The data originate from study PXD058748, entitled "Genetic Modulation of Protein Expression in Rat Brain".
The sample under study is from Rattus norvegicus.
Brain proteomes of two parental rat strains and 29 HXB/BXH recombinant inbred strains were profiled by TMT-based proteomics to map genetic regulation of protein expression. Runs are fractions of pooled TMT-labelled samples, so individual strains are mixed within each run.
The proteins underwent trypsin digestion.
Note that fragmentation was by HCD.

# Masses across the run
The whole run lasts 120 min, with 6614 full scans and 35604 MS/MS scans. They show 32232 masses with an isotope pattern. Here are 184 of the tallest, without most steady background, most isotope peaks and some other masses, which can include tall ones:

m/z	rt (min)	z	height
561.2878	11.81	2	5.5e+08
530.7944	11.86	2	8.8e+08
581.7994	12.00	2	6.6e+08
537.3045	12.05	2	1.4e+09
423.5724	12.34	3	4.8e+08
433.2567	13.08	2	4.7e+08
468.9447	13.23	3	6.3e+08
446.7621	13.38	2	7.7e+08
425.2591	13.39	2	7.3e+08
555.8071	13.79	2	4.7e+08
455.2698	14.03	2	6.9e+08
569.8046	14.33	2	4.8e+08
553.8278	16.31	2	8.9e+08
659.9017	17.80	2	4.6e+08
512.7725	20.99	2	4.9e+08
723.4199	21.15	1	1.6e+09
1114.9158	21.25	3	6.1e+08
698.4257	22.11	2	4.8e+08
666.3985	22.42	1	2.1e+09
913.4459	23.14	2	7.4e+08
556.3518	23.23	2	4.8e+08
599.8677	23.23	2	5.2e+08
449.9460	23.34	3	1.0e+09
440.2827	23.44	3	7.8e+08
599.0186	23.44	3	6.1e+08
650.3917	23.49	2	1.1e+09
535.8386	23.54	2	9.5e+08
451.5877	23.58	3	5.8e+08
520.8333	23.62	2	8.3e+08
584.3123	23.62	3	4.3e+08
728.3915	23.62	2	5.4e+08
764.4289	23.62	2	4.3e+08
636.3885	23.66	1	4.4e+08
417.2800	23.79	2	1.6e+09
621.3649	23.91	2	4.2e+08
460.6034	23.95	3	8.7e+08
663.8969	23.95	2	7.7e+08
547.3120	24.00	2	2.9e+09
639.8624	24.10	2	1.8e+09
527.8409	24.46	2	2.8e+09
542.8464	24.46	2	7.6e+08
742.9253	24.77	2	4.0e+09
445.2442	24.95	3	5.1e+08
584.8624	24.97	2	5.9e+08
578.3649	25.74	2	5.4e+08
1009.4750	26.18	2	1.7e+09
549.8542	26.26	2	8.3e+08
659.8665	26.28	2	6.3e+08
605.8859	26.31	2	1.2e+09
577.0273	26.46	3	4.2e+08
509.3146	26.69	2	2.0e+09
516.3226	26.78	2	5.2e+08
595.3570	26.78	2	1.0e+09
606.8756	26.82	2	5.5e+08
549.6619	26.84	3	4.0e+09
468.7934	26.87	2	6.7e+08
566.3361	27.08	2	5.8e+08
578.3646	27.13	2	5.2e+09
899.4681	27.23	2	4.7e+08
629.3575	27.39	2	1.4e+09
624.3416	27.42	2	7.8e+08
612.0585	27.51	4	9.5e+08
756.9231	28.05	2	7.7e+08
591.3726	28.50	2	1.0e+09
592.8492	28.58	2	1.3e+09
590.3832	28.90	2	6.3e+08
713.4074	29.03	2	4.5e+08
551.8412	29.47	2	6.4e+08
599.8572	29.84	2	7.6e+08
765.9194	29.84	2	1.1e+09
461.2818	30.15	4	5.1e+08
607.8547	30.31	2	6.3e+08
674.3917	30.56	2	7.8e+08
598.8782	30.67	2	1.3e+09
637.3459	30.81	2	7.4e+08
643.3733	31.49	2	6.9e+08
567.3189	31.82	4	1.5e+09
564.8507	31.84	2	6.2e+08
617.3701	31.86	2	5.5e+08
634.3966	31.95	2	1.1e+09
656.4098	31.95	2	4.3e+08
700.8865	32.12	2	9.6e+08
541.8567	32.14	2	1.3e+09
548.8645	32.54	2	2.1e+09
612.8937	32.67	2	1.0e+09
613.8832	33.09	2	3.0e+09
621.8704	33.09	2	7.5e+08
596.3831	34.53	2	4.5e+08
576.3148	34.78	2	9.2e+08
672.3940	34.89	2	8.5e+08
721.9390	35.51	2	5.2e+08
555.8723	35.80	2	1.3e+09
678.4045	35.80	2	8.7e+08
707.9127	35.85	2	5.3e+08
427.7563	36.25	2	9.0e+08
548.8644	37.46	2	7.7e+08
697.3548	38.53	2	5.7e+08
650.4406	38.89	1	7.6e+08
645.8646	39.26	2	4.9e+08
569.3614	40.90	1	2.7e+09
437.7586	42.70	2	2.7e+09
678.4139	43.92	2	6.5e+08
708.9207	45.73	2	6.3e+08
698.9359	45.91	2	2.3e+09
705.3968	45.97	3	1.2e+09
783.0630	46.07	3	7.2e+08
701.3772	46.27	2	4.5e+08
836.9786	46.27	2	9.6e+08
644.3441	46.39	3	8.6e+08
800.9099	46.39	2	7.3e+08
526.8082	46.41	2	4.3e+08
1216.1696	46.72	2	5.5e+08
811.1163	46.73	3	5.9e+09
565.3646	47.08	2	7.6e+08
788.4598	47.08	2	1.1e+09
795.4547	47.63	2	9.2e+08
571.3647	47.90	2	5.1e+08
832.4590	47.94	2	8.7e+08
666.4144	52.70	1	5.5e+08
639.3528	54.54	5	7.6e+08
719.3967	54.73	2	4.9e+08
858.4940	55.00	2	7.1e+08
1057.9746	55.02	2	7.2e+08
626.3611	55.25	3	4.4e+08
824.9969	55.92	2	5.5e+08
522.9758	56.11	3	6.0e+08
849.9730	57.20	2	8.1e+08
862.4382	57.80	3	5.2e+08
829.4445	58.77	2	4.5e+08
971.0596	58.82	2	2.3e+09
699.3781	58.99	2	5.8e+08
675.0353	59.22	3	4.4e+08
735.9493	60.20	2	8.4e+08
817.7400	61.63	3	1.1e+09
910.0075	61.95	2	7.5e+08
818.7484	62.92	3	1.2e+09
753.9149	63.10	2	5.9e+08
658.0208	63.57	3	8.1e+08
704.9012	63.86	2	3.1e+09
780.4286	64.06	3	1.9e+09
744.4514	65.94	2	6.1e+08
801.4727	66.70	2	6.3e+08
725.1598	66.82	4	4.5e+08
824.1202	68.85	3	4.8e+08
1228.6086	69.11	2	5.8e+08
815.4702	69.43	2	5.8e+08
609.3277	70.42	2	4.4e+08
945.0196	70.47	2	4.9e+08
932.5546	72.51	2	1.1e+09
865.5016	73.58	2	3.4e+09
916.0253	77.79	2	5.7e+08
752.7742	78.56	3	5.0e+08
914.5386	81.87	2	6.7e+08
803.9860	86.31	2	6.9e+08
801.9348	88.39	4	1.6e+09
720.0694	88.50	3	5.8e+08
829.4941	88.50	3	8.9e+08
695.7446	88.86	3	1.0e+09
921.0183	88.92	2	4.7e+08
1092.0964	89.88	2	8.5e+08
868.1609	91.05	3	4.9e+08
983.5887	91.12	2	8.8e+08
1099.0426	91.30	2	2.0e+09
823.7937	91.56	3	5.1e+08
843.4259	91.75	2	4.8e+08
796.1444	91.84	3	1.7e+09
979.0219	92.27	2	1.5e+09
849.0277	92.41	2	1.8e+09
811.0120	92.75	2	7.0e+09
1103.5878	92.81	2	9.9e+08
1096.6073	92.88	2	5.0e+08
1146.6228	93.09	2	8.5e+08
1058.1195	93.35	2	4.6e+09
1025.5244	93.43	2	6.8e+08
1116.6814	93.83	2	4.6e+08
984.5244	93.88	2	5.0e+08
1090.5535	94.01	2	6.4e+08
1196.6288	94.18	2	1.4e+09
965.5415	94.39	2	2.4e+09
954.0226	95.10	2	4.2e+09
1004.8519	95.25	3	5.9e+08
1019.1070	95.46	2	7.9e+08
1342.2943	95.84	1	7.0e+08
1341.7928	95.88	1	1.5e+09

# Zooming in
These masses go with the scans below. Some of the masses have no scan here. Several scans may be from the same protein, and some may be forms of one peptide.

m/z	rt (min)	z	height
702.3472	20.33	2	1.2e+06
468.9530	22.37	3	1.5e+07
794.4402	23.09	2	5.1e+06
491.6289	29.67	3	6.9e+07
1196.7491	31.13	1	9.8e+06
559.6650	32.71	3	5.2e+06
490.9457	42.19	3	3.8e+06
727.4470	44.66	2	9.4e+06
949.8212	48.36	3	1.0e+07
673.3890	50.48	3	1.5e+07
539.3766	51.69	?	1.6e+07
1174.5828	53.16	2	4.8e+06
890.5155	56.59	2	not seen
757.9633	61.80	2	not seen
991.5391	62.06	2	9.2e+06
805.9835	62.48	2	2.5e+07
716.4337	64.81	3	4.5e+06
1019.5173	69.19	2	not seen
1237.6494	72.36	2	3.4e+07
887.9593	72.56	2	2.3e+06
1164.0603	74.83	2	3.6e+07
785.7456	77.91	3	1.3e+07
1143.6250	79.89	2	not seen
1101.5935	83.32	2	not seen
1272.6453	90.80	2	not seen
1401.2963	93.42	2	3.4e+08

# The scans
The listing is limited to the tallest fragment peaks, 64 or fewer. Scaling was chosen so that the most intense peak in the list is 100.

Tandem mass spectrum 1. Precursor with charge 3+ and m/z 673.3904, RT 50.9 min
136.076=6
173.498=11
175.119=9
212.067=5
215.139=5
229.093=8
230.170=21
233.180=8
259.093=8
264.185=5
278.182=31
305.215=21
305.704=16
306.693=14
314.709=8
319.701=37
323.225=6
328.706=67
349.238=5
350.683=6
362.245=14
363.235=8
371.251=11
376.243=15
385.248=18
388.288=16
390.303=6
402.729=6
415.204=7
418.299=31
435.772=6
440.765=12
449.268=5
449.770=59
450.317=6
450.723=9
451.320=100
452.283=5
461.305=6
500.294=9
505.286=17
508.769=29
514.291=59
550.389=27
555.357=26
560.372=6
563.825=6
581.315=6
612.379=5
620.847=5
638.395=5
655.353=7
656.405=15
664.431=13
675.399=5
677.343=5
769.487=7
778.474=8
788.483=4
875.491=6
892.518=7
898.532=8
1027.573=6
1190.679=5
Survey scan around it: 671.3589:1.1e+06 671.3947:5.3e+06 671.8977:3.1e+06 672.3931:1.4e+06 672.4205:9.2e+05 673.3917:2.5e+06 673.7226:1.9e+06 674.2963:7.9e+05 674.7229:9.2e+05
Explained peaks: y1 at 451.320, y2 at 550.389, y3 at 664.431, y4 at 778.474, y5 at 892.518, b1 at 418.299, b2 at 555.357, b2++ at 278.182, b3 at 656.405, b3++ at 328.706, b4 at 769.487, b4++ at 385.248, b5 at 898.532, b5++ at 449.770, b6 at 1027.573, b6++ at 514.291, b7++ at 563.825, b8++ at 620.847, y5-NH3 at 875.491, b3-H2O at 638.395, b3-H2O++ at 319.701, b4-H2O++ at 376.243, b5-H2O++ at 440.765, b6-H2O++ at 505.286, a1 at 390.303, internal TL at 215.139, internal NN at 229.093, internal EE at 259.093, intact tag at 305.215
Sequence: [TMTpro]-LHTLEEVNNNVK[TMTpro]
Posterior probability: 99%
Other candidates: none

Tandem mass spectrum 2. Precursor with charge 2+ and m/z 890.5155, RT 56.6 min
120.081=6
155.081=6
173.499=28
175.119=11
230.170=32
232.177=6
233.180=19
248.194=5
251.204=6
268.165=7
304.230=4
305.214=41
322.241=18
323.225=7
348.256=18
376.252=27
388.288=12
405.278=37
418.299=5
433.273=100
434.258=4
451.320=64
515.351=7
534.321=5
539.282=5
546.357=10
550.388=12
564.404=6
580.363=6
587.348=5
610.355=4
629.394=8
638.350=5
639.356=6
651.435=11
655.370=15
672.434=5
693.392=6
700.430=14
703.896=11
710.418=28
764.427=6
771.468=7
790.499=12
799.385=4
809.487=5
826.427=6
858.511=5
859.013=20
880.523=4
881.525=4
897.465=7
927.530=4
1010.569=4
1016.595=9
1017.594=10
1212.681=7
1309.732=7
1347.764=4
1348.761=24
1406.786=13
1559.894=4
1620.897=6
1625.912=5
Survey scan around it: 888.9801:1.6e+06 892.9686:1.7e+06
Explained peaks: y1 at 451.320, y2 at 550.388, y3 at 710.418, y4 at 809.487, y5 at 880.523, y10 at 1347.764, b1 at 433.273, b3 at 587.348, b4 at 700.430, b5 at 771.468, y3-NH3 at 693.392, a1 at 405.278, a4 at 672.434, internal PGL at 268.165, internal PGLAEA at 539.282, intact tag at 305.214, y5 M+1 at 881.525
Sequence: [TMTpro]-QPGLAEAVC[Carbamidomethyl]VK[TMTpro]
Posterior probability: 98%
Other candidates: none

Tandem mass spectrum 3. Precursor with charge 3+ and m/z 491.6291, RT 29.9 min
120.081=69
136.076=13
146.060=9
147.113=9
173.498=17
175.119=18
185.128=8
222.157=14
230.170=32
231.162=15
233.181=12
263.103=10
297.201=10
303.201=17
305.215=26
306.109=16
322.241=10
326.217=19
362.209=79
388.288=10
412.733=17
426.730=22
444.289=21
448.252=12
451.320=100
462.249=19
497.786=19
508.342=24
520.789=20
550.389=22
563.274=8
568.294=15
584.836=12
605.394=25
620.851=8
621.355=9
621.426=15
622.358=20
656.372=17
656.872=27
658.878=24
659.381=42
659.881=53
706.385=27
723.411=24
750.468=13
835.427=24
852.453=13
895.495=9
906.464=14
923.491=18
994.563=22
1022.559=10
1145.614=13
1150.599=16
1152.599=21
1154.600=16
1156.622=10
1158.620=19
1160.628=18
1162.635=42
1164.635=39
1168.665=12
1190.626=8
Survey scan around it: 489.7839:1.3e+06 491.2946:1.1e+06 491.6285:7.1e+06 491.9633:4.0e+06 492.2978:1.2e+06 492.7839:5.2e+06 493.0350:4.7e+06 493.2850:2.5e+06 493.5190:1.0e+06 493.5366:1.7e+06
Explained peaks: y1 at 451.320, y2 at 550.389, y3 at 621.426, y4 at 750.468, b1++ at 231.162, b3 at 723.411, b3++ at 362.209, b4 at 852.453, b4++ at 426.730, b5 at 923.491, b5++ at 462.249, b6 at 1022.559, b3-NH3 at 706.385, b4-NH3 at 835.427, b5-NH3 at 906.464, a5 at 895.495, a6 at 994.563, imm(F) at 120.081, intact tag at 305.215
Sequence: [TMTpro]-RFDEAVK[TMTpro]
Posterior probability: 98%
Other candidates: none

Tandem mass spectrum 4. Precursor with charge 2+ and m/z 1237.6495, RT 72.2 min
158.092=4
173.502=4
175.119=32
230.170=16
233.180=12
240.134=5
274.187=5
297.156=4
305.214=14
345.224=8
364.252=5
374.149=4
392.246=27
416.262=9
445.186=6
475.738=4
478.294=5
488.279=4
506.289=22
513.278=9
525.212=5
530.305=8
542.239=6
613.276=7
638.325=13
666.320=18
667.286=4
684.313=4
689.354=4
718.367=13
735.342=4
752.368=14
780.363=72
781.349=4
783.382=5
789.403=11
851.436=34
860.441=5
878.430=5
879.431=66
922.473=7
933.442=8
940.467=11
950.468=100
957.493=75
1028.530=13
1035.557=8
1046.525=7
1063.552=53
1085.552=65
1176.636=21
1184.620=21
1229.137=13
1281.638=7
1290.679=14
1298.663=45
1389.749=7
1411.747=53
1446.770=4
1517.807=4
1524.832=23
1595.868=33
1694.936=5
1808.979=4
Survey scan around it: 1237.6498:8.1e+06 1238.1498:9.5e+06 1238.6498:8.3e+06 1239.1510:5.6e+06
Explained peaks: y1 at 175.119, y2 at 274.187, y3 at 345.224, y4 at 416.262, y5 at 530.305, y7 at 718.367, y8 at 789.403, y9 at 860.441, y10 at 957.493, y11 at 1028.530, y12 at 1085.552, y13 at 1184.620, y14 at 1298.663, y15 at 1411.747, y16 at 1524.832, y17 at 1595.868, y18 at 1694.936, y19 at 1808.979, b1 at 392.246, b2 at 506.289, b3 at 666.320, b4 at 780.363, b5 at 879.431, b6 at 950.468, b7 at 1063.552, b8 at 1176.636, b9 at 1290.679, b10 at 1389.749, b11 at 1446.770, b12 at 1517.807, y1-NH3 at 158.092, y5-NH3 at 513.278, y10-NH3 at 940.467, y14-NH3 at 1281.638, b2-H2O at 488.279, b6-NH3 at 933.442, b7-NH3 at 1046.525, a1 at 364.252, a2 at 478.294, a3 at 638.325, a4 at 752.368, a5 at 851.436, a6 at 922.473, a7 at 1035.557, parent-NH3++ at 1229.137, internal APA at 240.134, internal GAPA at 297.156, internal C[Carbamidomethyl]NV at 374.149, internal C[Carbamidomethyl]NVA at 445.186, internal PAAGMN at 542.239, intact tag at 305.214
Sequence: [TMTpro]-SNC[Carbamidomethyl]NVAIINVGAPAAGMNAAVR
Posterior probability: 99%
Other candidates: none

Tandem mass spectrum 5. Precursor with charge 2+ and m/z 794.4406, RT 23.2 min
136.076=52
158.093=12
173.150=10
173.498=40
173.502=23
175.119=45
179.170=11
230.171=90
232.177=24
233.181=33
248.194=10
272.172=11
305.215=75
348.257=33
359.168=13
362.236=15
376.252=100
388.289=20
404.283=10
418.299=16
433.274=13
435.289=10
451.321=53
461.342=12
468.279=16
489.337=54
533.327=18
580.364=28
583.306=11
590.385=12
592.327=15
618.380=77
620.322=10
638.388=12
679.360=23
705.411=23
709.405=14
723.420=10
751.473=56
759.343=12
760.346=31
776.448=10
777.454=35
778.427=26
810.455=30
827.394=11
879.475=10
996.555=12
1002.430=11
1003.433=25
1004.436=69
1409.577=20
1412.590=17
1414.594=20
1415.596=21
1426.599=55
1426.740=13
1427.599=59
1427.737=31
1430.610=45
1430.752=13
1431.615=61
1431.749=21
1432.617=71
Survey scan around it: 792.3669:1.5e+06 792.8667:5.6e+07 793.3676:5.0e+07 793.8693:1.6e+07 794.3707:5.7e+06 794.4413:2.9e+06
Explained peaks: y1 at 451.321, y2 at 580.364, y3 at 709.405, y4 at 810.455, y6 at 996.555, b1 at 362.236, b3 at 592.327, b4 at 679.360, b5 at 778.427, b6 at 879.475, a2 at 435.289, intact tag at 305.215
Sequence: [TMTpro]-GTESVTEEK[TMTpro]
Posterior probability: 90%
Other candidates: none

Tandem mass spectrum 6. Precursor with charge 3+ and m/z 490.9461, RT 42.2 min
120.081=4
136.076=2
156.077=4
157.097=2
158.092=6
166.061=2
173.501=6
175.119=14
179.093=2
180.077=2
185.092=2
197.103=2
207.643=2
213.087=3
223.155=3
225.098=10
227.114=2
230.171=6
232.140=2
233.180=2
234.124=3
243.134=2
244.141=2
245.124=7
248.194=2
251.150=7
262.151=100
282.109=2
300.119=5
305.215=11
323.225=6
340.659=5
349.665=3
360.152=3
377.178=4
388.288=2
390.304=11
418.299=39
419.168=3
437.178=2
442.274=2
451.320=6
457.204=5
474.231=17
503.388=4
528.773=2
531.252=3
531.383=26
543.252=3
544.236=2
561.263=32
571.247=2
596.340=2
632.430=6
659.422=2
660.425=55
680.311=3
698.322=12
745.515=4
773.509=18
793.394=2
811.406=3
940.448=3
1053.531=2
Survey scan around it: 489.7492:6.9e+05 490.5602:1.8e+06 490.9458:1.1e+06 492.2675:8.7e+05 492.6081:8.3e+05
Explained peaks: y1 at 175.119, y2 at 262.151, y3 at 377.178, y4 at 474.231, y5 at 561.263, y6 at 698.322, y6++ at 349.665, y7 at 811.406, y8 at 940.448, y9 at 1053.531, b1 at 418.299, b2 at 531.383, b3 at 660.425, b4 at 773.509, y1-NH3 at 158.092, y2-H2O at 244.141, y2-NH3 at 245.124, y3-NH3 at 360.152, y4-NH3 at 457.204, y5-H2O at 543.252, y5-NH3 at 544.236, y6-H2O at 680.311, y6-H2O++ at 340.659, y7-H2O at 793.394, b8-H2O++ at 596.340, a1 at 390.304, a2 at 503.388, a3 at 632.430, a4 at 745.515, internal SP-CO at 157.097, internal SP at 185.092, internal HS-CO at 197.103, internal PD at 213.087, internal LH-CO at 223.155, internal HS at 225.098, internal IE at 243.134, internal LH at 251.150, internal SPD-H2O at 282.109, internal SPD at 300.119, internal HSPD at 437.178, intact tag at 305.215
Sequence: [TMTpro]-LIELHSPDSR
Posterior probability: 99%
Other candidates: none

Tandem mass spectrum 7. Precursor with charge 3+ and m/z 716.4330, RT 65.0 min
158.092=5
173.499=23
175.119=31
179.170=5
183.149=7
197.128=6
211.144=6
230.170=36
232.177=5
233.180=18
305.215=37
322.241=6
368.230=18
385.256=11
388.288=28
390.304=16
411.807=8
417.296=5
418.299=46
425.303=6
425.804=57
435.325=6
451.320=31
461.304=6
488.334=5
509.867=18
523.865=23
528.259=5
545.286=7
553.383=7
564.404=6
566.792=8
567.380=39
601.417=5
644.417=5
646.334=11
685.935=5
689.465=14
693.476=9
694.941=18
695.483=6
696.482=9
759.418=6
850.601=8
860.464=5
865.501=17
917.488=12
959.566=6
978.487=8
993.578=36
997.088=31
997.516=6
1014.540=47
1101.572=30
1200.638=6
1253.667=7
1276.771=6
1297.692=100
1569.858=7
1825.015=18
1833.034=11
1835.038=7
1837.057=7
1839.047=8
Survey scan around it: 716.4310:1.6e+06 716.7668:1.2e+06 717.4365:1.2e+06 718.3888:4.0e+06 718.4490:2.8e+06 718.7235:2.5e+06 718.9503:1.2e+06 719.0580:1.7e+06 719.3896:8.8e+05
Explained peaks: y1 at 175.119, y3 at 385.256, y4 at 545.286, y5 at 646.334, y6 at 759.418, y7 at 860.464, y8 at 917.488, y9 at 1014.540, y10 at 1101.572, y11 at 1200.638, y12 at 1297.692, y13++ at 865.501, b1 at 418.299, b2 at 850.601, b2++ at 425.804, b4++ at 523.865, b5++ at 567.380, b7++ at 644.417, b8++ at 694.941, y1-NH3 at 158.092, y3-NH3 at 368.230, y4-NH3 at 528.259, y9-NH3 at 997.516, b8-H2O++ at 685.935, a1 at 390.304, internal PL-CO at 183.149, internal PV at 197.128, internal PL at 211.144, intact tag at 305.215
Sequence: [TMTpro]-LK[TMTpro]PVSPGTITC[Carbamidomethyl]PLR
Posterior probability: 99%
Other candidates: none

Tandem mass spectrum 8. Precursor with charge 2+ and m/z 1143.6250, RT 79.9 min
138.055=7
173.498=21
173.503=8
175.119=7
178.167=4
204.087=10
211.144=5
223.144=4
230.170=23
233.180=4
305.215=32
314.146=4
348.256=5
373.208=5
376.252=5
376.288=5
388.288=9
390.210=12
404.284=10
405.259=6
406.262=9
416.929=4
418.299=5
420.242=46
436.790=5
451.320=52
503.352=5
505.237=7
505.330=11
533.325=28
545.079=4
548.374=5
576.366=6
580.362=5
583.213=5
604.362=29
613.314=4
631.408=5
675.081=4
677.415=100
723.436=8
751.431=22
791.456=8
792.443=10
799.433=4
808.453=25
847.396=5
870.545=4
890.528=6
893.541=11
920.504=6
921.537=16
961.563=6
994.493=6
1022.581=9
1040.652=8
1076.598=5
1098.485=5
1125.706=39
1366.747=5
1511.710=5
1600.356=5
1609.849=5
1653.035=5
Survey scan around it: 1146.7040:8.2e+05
Explained peaks: y1 at 451.320, y2 at 580.362, y3 at 677.415, y4 at 792.443, y5 at 920.504, y7 at 1076.598, b1 at 420.242, b2 at 533.325, b3 at 604.362, b4 at 751.431, b5 at 808.453, b6 at 921.537, b7 at 1022.581, b11 at 1366.747, b13 at 1609.849, a2 at 505.330, a3 at 576.366, a4 at 723.436, a6 at 893.541, internal GITT at 373.208, intact tag at 305.215
Sequence: [TMTpro]-DLAFGITTSGVQDPEK[TMTpro]
Posterior probability: 99%
Other candidates: none

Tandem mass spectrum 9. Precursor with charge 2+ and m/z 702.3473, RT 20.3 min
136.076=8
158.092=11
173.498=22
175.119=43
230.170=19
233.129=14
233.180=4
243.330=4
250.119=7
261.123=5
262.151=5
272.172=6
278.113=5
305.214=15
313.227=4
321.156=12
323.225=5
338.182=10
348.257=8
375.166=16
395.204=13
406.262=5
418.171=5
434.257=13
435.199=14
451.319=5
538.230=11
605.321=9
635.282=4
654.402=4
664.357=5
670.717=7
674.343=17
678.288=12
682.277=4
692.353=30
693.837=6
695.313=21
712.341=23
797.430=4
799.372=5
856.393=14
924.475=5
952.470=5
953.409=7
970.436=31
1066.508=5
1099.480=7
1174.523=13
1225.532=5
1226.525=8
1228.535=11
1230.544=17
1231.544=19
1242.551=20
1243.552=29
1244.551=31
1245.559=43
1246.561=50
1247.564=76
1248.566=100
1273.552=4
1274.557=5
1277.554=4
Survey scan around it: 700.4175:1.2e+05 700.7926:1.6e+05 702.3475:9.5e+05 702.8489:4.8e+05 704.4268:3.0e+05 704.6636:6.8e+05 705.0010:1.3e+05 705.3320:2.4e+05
Explained peaks: y1 at 175.119, y2 at 338.182, y5 at 712.341, y6 at 799.372, y7 at 856.393, y8 at 970.436, b1 at 434.257, b3 at 605.321, b4 at 692.353, b6 at 952.470, b7 at 1066.508, y1-NH3 at 158.092, y2-NH3 at 321.156, y3-NH3 at 435.199, y5-NH3 at 695.313, y8-NH3 at 953.409, b4-H2O at 674.343, a1 at 406.262, a4 at 664.357, a6 at 924.475, parent-NH3++ at 693.837, internal PYN at 375.166, internal PYNY at 538.230, imm(Y) at 136.076, intact tag at 305.214
Sequence: [TMTpro]-ENGSPYNYR
Posterior probability: 99%
Other candidates: none

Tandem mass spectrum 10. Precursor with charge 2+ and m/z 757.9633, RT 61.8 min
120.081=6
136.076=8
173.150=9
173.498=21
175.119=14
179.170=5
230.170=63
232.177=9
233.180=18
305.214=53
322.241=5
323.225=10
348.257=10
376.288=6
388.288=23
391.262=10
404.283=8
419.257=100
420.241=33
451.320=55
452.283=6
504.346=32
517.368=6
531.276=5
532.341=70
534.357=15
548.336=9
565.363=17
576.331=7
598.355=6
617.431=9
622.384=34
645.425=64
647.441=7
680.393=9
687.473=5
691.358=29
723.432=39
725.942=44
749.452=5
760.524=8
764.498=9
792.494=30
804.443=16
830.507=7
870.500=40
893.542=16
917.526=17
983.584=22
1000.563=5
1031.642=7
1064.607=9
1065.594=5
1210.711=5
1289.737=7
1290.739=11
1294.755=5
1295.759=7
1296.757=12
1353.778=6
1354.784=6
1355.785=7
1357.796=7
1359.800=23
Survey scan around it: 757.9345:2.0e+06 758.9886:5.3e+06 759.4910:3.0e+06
Explained peaks: y1 at 451.320, y2 at 565.363, y3 at 622.384, y4 at 723.432, y5 at 870.500, y6 at 983.584, b1 at 419.257, b2 at 532.341, b3 at 645.425, b4 at 792.494, b5 at 893.542, b7 at 1064.607, y2-NH3 at 548.336, a1 at 391.262, a2 at 504.346, a3 at 617.431, a4 at 764.498, parent-NH3++ at 749.452, imm(F) at 120.081, intact tag at 305.214
Sequence: [TMTpro]-NILFTGNK[TMTpro]
Posterior probability: 99%
Other candidates: none

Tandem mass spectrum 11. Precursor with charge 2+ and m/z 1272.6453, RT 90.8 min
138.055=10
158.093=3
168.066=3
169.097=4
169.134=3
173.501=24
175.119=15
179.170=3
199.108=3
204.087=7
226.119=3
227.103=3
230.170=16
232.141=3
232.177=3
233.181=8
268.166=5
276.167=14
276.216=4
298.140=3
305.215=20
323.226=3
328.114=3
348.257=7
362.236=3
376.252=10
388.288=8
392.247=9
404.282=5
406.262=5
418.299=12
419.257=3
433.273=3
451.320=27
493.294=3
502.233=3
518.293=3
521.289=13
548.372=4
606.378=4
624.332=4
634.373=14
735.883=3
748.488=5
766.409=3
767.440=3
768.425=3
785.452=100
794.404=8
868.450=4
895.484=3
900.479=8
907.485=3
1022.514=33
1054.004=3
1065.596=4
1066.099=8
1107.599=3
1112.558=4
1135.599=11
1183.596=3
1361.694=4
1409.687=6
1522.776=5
Explained peaks: y1 at 175.119, y2 at 276.167, y4 at 518.293, y7 at 785.452, y8 at 900.479, y10 at 1112.558, y11 at 1183.596, y13 at 1409.687, y14 at 1522.776, b1 at 392.247, b2 at 521.289, b3 at 634.373, b4 at 794.404, b5 at 907.485, b6 at 1022.514, b7 at 1135.599, b9 at 1361.694, y1-NH3 at 158.093, y7-H2O at 767.440, y7-NH3 at 768.425, a2 at 493.294, a3 at 606.378, a4 at 766.409, a7 at 1107.599, internal AP at 169.097, internal PE-CO at 199.108, internal PE at 227.103, internal PAV at 268.166, internal PEA at 298.140, internal PDD at 328.114, internal LC[Carbamidomethyl]LD at 502.233, intact tag at 305.215
Sequence: [TMTpro]-SELC[Carbamidomethyl]LDLPEAPDDPAVLETR
Posterior probability: 99%
Other candidates: none

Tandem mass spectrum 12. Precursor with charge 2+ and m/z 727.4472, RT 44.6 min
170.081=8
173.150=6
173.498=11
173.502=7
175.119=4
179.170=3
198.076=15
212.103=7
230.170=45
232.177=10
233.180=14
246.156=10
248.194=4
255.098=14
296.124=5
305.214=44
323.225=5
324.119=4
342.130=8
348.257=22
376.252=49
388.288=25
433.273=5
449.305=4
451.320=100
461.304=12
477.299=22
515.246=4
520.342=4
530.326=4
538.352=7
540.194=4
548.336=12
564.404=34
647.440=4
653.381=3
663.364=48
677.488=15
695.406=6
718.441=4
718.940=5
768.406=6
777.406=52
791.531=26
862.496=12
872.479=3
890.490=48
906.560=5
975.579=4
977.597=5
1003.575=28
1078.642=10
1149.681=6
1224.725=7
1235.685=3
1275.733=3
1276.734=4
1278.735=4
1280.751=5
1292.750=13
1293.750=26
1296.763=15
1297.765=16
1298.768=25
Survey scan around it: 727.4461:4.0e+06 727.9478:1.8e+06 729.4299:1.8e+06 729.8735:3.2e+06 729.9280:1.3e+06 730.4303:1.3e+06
Explained peaks: y1 at 451.320, y2 at 564.404, y3 at 677.488, y4 at 791.531, y5 at 906.560, y6 at 977.597, y7 at 1078.642, b1 at 376.252, b2 at 477.299, b3 at 548.336, b4 at 663.364, b5 at 777.406, b6 at 890.490, b7 at 1003.575, b3-H2O at 530.326, b6-H2O at 872.479, a1 at 348.257, a2 at 449.305, a3 at 520.342, a6 at 862.496, a7 at 975.579, parent-H2O++ at 718.441, parent-NH3++ at 718.940, intact tag at 305.214
Sequence: [TMTpro]-ATADNLIK[TMTpro]
Posterior probability: 99%
Other candidates: none

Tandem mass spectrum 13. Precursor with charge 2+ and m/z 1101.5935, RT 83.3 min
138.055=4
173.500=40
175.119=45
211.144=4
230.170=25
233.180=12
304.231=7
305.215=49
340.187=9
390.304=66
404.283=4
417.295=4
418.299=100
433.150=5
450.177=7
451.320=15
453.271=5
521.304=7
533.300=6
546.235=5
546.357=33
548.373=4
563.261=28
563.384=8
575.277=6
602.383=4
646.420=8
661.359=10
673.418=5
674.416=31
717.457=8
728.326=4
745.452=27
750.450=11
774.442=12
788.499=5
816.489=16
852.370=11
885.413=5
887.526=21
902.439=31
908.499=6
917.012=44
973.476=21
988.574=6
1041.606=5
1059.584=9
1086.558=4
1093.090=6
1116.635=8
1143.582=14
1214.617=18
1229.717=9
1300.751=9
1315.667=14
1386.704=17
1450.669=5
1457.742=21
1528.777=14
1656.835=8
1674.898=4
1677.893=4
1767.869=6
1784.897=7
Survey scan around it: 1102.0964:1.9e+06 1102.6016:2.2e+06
Explained peaks: y1 at 175.119, y3 at 450.177, y4 at 563.261, y7 at 902.439, y8 at 973.476, y9 at 1086.558, y10 at 1143.582, y11 at 1214.617, y12 at 1315.667, y13 at 1386.704, y14 at 1457.742, y15 at 1528.777, y16 at 1656.835, y17 at 1784.897, b1 at 418.299, b2 at 546.357, b3 at 674.416, b4 at 745.452, b5 at 816.489, b6 at 887.526, b7 at 988.574, b9 at 1116.635, b10 at 1229.717, b11 at 1300.751, y3-NH3 at 433.150, y4-NH3 at 546.235, y7-NH3 at 885.413, y17-NH3 at 1767.869, b8-H2O at 1041.606, a1 at 390.304, a3 at 646.420, a4 at 717.457, a5 at 788.499, parent-NH3++ at 1093.090, internal PI at 211.144, internal PIE at 340.187, internal PIEL at 453.271, internal PIELC[Carbamidomethyl]D at 728.326, intact tag at 305.215
Sequence: [TMTpro]-IQQAAATAGLAPIELC[Carbamidomethyl]DR
Posterior probability: 99%
Other candidates: none

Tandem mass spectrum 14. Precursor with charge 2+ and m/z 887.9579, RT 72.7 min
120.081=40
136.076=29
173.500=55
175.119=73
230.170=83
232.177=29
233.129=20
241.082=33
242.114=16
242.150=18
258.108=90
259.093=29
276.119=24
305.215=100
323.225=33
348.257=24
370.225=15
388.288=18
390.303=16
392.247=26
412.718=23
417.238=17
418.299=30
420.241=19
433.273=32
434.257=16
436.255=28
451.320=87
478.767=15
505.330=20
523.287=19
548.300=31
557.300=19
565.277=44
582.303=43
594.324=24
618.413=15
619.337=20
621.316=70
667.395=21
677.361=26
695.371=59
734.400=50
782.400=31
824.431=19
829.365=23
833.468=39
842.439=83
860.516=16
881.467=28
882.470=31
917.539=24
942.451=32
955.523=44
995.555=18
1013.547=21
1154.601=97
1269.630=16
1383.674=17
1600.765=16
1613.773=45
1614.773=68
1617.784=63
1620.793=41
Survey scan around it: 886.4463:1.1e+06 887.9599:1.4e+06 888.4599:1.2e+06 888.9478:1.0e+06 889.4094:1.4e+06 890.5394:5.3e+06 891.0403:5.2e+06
Explained peaks: y1 at 175.119, y4 at 582.303, y6 at 829.365, y7 at 942.451, y9 at 1154.601, y10 at 1269.630, y11 at 1383.674, b1 at 392.247, b3 at 621.316, b4 at 734.400, b5 at 833.468, y4-NH3 at 565.277, imm(F) at 120.081, imm(Y) at 136.076, intact tag at 305.215
Sequence: [TMTpro]-SNDLVLSC[Carbamidomethyl]PYFR
Posterior probability: 99%
Other candidates: none

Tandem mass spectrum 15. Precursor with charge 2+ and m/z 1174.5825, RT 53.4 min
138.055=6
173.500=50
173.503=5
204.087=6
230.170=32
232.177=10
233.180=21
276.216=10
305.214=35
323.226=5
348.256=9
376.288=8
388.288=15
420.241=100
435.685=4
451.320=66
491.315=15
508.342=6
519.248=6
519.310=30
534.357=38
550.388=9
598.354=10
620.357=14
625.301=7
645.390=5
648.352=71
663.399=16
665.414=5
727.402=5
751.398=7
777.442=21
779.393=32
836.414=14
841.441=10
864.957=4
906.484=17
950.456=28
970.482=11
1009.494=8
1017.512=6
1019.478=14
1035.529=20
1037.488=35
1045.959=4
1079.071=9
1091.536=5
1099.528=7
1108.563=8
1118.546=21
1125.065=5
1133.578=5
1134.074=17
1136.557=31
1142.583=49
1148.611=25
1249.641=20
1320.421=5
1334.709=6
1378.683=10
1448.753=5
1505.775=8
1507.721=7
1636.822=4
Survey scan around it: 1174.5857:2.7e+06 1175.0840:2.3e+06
Explained peaks: y1 at 451.320, y2 at 598.354, y3 at 727.402, y4 at 841.441, y5 at 970.482, y6 at 1099.528, b1 at 420.241, b2 at 519.310, b3 at 648.352, b4 at 779.393, b5 at 836.414, b6 at 950.456, b7 at 1037.488, b8 at 1136.557, b9 at 1249.641, b10 at 1378.683, b11 at 1507.721, y2-CH4SO at 534.357, y3-CH4SO at 663.399, y4-CH4SO at 777.442, y5-CH4SO at 906.484, y6-CH4SO at 1035.529, y7-CH4SO at 1148.611, y9-CH4SO at 1334.709, y10-CH4SO at 1448.753, y11-CH4SO at 1505.775, y12-CH4SO at 1636.822, b7-H2O at 1019.478, b8-H2O at 1118.546, a2 at 491.315, a3 at 620.357, a4 at 751.398, a7 at 1009.494, a8 at 1108.563, parent-CH4SO++ at 1142.583, intact tag at 305.214
Sequence: [TMTpro]-DVEMGNSVIEENEM[Oxidation]K[TMTpro]
Posterior probability: 99%
Other candidates: none

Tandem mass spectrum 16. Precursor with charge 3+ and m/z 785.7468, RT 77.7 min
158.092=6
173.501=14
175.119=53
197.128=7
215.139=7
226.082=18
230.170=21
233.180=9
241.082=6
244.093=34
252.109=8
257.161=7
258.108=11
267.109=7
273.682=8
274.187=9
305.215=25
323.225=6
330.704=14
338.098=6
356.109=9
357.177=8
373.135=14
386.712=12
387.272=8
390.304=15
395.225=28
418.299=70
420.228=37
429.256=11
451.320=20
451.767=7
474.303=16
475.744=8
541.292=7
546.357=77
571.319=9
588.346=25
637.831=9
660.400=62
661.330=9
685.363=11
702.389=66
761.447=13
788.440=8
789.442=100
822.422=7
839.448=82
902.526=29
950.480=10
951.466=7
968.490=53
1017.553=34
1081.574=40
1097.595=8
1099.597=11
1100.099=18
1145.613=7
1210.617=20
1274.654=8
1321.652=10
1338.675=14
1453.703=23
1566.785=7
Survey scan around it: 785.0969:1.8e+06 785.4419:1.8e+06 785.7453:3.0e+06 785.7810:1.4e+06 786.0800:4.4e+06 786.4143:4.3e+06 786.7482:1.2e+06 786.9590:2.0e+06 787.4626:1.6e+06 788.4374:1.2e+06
Explained peaks: y1 at 175.119, y2 at 274.187, y3 at 387.272, y4 at 474.303, y5 at 588.346, y6 at 702.389, y7 at 839.448, y7++ at 420.228, y8 at 968.490, y9 at 1081.574, y9++ at 541.292, y10 at 1210.617, y11 at 1338.675, y12 at 1453.703, y13 at 1566.785, b1 at 418.299, b2 at 546.357, b3 at 660.400, b4 at 789.442, b5 at 902.526, b6 at 1017.553, b7 at 1145.613, b8 at 1274.654, y1-NH3 at 158.092, y2-NH3 at 257.161, y5-NH3 at 571.319, y6-NH3 at 685.363, y7-NH3 at 822.422, y8-H2O at 950.480, y8-NH3 at 951.466, y8-H2O++ at 475.744, y11-NH3 at 1321.652, y11-NH3++ at 661.330, a1 at 390.304, a4 at 761.447, internal NE-H2O at 226.082, internal NE at 244.093, internal HN at 252.109, internal QE at 258.108, internal EH at 267.109, internal NEI at 357.177, internal DQE at 373.135, intact tag at 305.215
Sequence: [TMTpro]-LQNEIDQELEHNNSLVR
Posterior probability: 99%
Other candidates: none

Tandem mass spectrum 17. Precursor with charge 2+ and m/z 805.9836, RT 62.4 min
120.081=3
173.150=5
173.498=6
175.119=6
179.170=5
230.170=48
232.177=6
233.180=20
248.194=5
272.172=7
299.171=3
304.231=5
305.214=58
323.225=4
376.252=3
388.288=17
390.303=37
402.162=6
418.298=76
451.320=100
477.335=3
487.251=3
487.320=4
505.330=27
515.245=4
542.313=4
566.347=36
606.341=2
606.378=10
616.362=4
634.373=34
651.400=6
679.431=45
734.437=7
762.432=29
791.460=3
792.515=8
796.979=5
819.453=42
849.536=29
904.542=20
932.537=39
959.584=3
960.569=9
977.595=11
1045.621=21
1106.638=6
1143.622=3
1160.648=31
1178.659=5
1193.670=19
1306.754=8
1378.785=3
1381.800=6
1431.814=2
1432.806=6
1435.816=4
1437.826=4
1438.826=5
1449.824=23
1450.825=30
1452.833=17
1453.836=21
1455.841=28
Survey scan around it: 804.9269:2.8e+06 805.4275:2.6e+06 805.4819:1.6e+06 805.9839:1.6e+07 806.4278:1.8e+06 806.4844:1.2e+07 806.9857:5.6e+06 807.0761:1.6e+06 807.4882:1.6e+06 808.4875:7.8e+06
Explained peaks: y1 at 451.320, y2 at 566.347, y3 at 679.431, y4 at 792.515, y5 at 849.536, y6 at 977.595, y7 at 1106.638, y8 at 1193.670, b1 at 418.298, b2 at 505.330, b3 at 634.373, b4 at 762.432, b5 at 819.453, b6 at 932.537, b7 at 1045.621, b8 at 1160.648, y6-H2O at 959.584, y6-NH3 at 960.569, b2-H2O at 487.320, b3-H2O at 616.362, b8-NH3 at 1143.622, a1 at 390.303, a2 at 477.335, a3 at 606.378, a4 at 734.437, a5 at 791.460, a6 at 904.542, parent-H2O++ at 796.979, internal QGI at 299.171, internal SEQG at 402.162, intact tag at 305.214
Sequence: [TMTpro]-LSEQGILDK[TMTpro]
Posterior probability: 99%
Other candidates: none

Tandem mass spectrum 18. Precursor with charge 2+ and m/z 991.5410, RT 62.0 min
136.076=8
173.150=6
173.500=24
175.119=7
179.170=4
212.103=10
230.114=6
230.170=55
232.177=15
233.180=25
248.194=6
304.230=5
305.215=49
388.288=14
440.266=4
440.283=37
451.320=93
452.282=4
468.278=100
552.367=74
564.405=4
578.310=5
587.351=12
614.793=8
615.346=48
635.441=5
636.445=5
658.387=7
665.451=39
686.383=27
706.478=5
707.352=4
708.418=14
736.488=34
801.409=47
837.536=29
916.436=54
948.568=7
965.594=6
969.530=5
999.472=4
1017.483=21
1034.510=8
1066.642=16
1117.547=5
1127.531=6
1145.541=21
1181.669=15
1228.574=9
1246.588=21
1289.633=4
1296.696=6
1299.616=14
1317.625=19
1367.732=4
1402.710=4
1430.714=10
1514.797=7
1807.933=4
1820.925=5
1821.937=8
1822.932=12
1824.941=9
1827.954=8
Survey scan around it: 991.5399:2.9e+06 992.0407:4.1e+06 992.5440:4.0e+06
Explained peaks: y1 at 451.320, y2 at 552.367, y3 at 665.451, y4 at 736.488, y5 at 837.536, y6 at 965.594, y7 at 1066.642, y8 at 1181.669, y9 at 1296.696, y10 at 1367.732, y11 at 1514.797, b1 at 468.278, b2 at 615.346, b3 at 686.383, b4 at 801.409, b5 at 916.436, b6 at 1017.483, b7 at 1145.541, b8 at 1246.588, b9 at 1317.625, b10 at 1430.714, y6-NH3 at 948.568, b6-H2O at 999.472, b7-H2O at 1127.531, b8-H2O at 1228.574, b9-H2O at 1299.616, a1 at 440.283, a2 at 587.351, a3 at 658.387, a7 at 1117.547, a9 at 1289.633, a10 at 1402.710, internal TQ-H2O at 212.103, internal TQ at 230.114, imm(Y) at 136.076, intact tag at 305.215
Sequence: [TMTpro]-YFADDTQTALTK[TMTpro]
Posterior probability: 99%
Other candidates: none

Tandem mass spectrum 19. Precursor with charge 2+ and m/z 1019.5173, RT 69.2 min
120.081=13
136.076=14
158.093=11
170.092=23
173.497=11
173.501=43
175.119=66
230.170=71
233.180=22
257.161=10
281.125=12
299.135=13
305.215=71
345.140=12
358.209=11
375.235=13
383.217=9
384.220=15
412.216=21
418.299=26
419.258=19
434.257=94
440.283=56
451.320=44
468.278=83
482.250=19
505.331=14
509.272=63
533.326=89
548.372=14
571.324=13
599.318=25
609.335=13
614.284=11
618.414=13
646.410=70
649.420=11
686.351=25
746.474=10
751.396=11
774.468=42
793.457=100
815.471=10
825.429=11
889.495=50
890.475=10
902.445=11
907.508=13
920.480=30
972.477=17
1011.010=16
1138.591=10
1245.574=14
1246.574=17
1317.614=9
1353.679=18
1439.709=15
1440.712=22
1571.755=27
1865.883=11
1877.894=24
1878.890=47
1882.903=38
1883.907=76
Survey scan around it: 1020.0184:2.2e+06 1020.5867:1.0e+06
Explained peaks: y1 at 175.119, y3 at 375.235, y5 at 609.335, y7 at 793.457, y15 at 1439.709, b1 at 468.278, b2 at 599.318, b3 at 686.351, b7 at 972.477, b10 at 1245.574, y1-NH3 at 158.093, y2-NH3 at 257.161, y3-NH3 at 358.209, y8-H2O at 890.475, a1 at 440.283, a2 at 571.324, parent-NH3++ at 1011.010, internal ATGD at 345.140, imm(F) at 120.081, imm(Y) at 136.076, intact tag at 305.215, b10 M+1 at 1246.574, y15 M+1 at 1440.712
Sequence: [TMTpro]-YMSGGTATGDAISFTVR
Posterior probability: 99%
Other candidates: none

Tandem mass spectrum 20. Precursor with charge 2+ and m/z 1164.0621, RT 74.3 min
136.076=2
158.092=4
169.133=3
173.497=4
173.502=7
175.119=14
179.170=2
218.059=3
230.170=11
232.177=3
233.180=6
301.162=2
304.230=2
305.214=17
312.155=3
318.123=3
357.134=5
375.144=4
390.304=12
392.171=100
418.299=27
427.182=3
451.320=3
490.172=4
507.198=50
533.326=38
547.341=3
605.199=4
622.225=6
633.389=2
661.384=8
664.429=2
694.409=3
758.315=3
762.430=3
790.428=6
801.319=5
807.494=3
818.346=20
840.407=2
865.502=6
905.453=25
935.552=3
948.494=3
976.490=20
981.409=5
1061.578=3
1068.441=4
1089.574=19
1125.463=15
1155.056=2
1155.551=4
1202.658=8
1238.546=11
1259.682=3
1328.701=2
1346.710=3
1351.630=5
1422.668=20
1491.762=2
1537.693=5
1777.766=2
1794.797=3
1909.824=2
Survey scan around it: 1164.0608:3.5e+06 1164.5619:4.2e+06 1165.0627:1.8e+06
Explained peaks: y1 at 175.119, y3 at 392.171, y4 at 507.198, y5 at 622.225, y7 at 818.346, y8 at 981.409, y9 at 1068.441, y10 at 1125.463, y11 at 1238.546, y12 at 1351.630, y13 at 1422.668, y14 at 1537.693, y16 at 1794.797, y17 at 1909.824, b1 at 418.299, b2 at 533.326, b3 at 661.384, b4 at 790.428, b5 at 905.453, b6 at 976.490, b7 at 1089.574, b8 at 1202.658, b9 at 1259.682, b10 at 1346.710, y1-NH3 at 158.092, y2-NH3 at 318.123, y3-NH3 at 375.144, y4-NH3 at 490.172, y5-NH3 at 605.199, y7-NH3 at 801.319, y16-NH3 at 1777.766, b10-H2O at 1328.701, b11-H2O at 1491.762, a1 at 390.304, a3 at 633.389, a4 at 762.430, a6 at 948.494, a7 at 1061.578, parent-H2O++ at 1155.056, parent-NH3++ at 1155.551, internal GC[Carbamidomethyl] at 218.059, internal PVD at 312.155, internal PVDD at 427.182, imm(Y) at 136.076, intact tag at 305.214
Sequence: [TMTpro]-LDQEDALLGSYPVDDGC[Carbamidomethyl]R
Posterior probability: 99%
Other candidates: none

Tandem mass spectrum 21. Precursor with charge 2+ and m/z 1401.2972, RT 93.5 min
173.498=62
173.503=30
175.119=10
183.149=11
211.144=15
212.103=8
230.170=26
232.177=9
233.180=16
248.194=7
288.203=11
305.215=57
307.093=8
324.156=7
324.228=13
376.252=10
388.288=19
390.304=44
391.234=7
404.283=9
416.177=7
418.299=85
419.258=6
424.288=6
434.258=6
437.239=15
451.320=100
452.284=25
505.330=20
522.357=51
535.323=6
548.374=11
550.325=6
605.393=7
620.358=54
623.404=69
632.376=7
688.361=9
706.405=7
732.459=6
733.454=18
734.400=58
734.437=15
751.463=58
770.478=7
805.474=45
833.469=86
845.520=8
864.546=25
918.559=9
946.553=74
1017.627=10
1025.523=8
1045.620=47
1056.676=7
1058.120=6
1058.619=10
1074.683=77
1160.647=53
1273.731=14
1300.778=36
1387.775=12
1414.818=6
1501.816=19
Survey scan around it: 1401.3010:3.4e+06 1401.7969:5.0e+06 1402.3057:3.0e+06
Explained peaks: y1 at 451.320, y2 at 522.357, y3 at 623.404, y4 at 751.463, y5 at 864.546, y7 at 1074.683, y9 at 1300.778, y10 at 1414.818, b1 at 418.299, b2 at 505.330, b3 at 620.358, b4 at 734.400, b5 at 833.469, b6 at 946.553, b7 at 1045.620, b8 at 1160.647, b9 at 1273.731, b10 at 1387.775, b11 at 1501.816, y3-H2O at 605.393, y4-H2O at 733.454, y4-NH3 at 734.437, y7-H2O at 1056.676, a1 at 390.304, a4 at 706.405, a5 at 805.474, a6 at 918.559, a7 at 1017.627, internal PL-CO at 183.149, internal PL at 211.144, internal NP at 212.103, internal PEP at 324.156, internal PLI at 324.228, internal SDNV at 416.177, internal PEPL at 437.239, internal PLIQ at 452.284, internal PEPLI at 550.325, intact tag at 305.215
Sequence: [TMTpro]-ISDNVLVDINNPEPLIQTAK[TMTpro]
Posterior probability: 99%
Other candidates: none

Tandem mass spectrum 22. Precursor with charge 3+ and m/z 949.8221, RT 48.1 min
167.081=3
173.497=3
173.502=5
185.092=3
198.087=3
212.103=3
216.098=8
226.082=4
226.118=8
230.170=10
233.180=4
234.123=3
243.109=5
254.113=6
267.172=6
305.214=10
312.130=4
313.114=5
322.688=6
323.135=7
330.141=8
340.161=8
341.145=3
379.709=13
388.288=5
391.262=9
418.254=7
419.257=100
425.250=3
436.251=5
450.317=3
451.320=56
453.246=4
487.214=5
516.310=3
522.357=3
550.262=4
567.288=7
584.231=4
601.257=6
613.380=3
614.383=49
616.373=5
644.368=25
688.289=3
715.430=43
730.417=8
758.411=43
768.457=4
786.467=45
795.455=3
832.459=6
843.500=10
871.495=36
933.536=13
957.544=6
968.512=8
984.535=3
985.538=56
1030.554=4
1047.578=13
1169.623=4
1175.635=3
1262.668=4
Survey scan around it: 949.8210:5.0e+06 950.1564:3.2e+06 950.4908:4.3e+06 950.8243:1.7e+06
Explained peaks: y1 at 451.320, y2 at 614.383, y3 at 715.430, y4 at 786.467, y5 at 933.536, y6 at 1047.578, y7 at 1175.635, y8 at 1262.668, b1 at 419.257, b2 at 516.310, b3 at 644.368, b4 at 758.411, b5 at 871.495, b6 at 985.538, b8 at 1169.623, y4-H2O at 768.457, y6-NH3 at 1030.554, b6-NH3 at 968.512, a1 at 391.262, a3 at 616.373, a4 at 730.417, a5 at 843.500, a6 at 957.544, internal PS-H2O at 167.081, internal PS at 185.092, internal SQ-H2O at 198.087, internal NP at 212.103, internal SQ at 216.098, internal PQ at 226.118, internal QN at 243.109, internal SQN-H2O at 312.130, internal SQN at 330.141, internal PQN at 340.161, internal PQNI at 453.246, internal PSSSQ at 487.214, internal PQNIN at 567.288, internal PSSSQN at 601.257, intact tag at 305.214
Sequence: [TMTpro]-NPQNINPSSSQNSQNFATYK[TMTpro]
Posterior probability: 99%
Other candidates: none

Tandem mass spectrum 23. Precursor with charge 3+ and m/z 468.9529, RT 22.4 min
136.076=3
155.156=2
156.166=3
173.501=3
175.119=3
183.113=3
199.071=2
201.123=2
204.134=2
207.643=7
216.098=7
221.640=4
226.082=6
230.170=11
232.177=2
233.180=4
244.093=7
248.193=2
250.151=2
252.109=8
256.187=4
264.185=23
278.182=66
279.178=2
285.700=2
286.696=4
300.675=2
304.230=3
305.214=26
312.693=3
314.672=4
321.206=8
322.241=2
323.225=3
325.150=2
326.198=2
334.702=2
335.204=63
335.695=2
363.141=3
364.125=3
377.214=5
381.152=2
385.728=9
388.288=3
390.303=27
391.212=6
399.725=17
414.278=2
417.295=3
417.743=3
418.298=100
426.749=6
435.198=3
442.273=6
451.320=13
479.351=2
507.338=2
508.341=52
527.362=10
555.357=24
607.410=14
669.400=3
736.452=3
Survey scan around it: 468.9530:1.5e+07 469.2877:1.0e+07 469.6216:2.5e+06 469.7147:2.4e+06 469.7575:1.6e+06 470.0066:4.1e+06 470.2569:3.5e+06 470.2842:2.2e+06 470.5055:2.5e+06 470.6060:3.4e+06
Explained peaks: y1 at 451.320, y2 at 508.341, y3 at 607.410, y4 at 736.452, b1 at 418.298, b2 at 555.357, b2++ at 278.182, b3 at 669.400, b3++ at 335.204, b4++ at 399.725, b3-H2O++ at 326.198, b4-NH3++ at 391.212, a1 at 390.303, a2 at 527.362, internal NE-CO at 216.098, internal NE-H2O at 226.082, internal NE at 244.093, internal HN at 252.109, internal HNE-H2O at 363.141, internal HNE at 381.152, intact tag at 305.214
Sequence: [TMTpro]-LHNEVGK[TMTpro]
Posterior probability: 99%
Other candidates: none

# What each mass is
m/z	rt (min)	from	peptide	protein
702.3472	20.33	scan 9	[TMTpro]-ENGSPYNYR	Sipa1l1
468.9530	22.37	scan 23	[TMTpro]-LHNEVGK[TMTpro]	Gga3
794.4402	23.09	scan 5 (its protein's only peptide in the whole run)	[TMTpro]-GTESVTEEK[TMTpro]	Stat6 (rests on one peptide)
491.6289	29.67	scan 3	[TMTpro]-RFDEAVK[TMTpro]	Pfkp
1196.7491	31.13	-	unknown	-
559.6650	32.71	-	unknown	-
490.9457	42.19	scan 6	[TMTpro]-LIELHSPDSR	Sntb2
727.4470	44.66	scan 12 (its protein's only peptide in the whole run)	[TMTpro]-ATADNLIK[TMTpro]	Eci1 (rests on one peptide)
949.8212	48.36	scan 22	[TMTpro]-NPQNINPSSSQNSQNFATYK[TMTpro]	Gria2
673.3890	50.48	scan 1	[TMTpro]-LHTLEEVNNNVK[TMTpro]	Gga3
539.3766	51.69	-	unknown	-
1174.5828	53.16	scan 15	[TMTpro]-DVEMGNSVIEENEM[Oxidation]K[TMTpro]	Slc1a3
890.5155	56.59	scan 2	[TMTpro]-QPGLAEAVC[Carbamidomethyl]VK[TMTpro]	Ripor1
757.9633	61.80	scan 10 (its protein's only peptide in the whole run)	[TMTpro]-NILFTGNK[TMTpro]	Aftph (rests on one peptide)
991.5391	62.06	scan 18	[TMTpro]-YFADDTQTALTK[TMTpro]	Ufl1
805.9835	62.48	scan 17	[TMTpro]-LSEQGILDK[TMTpro]	a variant or close relative of Gria2
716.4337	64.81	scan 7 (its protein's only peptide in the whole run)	[TMTpro]-LK[TMTpro]PVSPGTITC[Carbamidomethyl]PLR	Amer2 (rests on one peptide)
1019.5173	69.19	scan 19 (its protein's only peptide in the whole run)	[TMTpro]-YMSGGTATGDAISFTVR	Coch (rests on one peptide)
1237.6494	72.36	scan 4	[TMTpro]-SNC[Carbamidomethyl]NVAIINVGAPAAGMNAAVR	Pfkp
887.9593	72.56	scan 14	[TMTpro]-SNDLVLSC[Carbamidomethyl]PYFR	a variant or close relative of Sipa1l1
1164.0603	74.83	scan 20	[TMTpro]-LDQEDALLGSYPVDDGC[Carbamidomethyl]R	Tbcb
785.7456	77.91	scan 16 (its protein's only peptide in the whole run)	[TMTpro]-LQNEIDQELEHNNSLVR	Pdzd8 (rests on one peptide)
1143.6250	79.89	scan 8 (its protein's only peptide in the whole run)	[TMTpro]-DLAFGITTSGVQDPEK[TMTpro]	Cspp1 (rests on one peptide)
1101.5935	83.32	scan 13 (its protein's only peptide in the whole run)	[TMTpro]-IQQAAATAGLAPIELC[Carbamidomethyl]DR	Mars2 (rests on one peptide)
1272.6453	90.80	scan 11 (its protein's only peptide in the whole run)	[TMTpro]-SELC[Carbamidomethyl]LDLPEAPDDPAVLETR	Kank2 (rests on one peptide)
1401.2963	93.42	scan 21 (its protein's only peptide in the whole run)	[TMTpro]-ISDNVLVDINNPEPLIQTAK[TMTpro]	Cct5 (rests on one peptide)

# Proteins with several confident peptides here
- Scans 1 and 23: 2 peptides of ADP-ribosylation factor-binding protein GGA3 (Gga3, A0A0G2JV04). These scans cover residues 80-86 and 215-226 of its 727 residues.
- Scans 3 and 4: 2 peptides of ATP-dependent 6-phosphofructokinase, platelet type (Pfkp, P47860). These scans cover residues 375-381 and 409-430 of its 788 residues.
- Scans 9 and 14: 2 peptides of Signal-induced proliferation-associated 1-like protein 1 (Sipa1l1, O35412) or of its close relatives.
- Scans 17 and 22: 2 peptides of Glutamate receptor 2 (Gria2, P19491) or of its close relatives.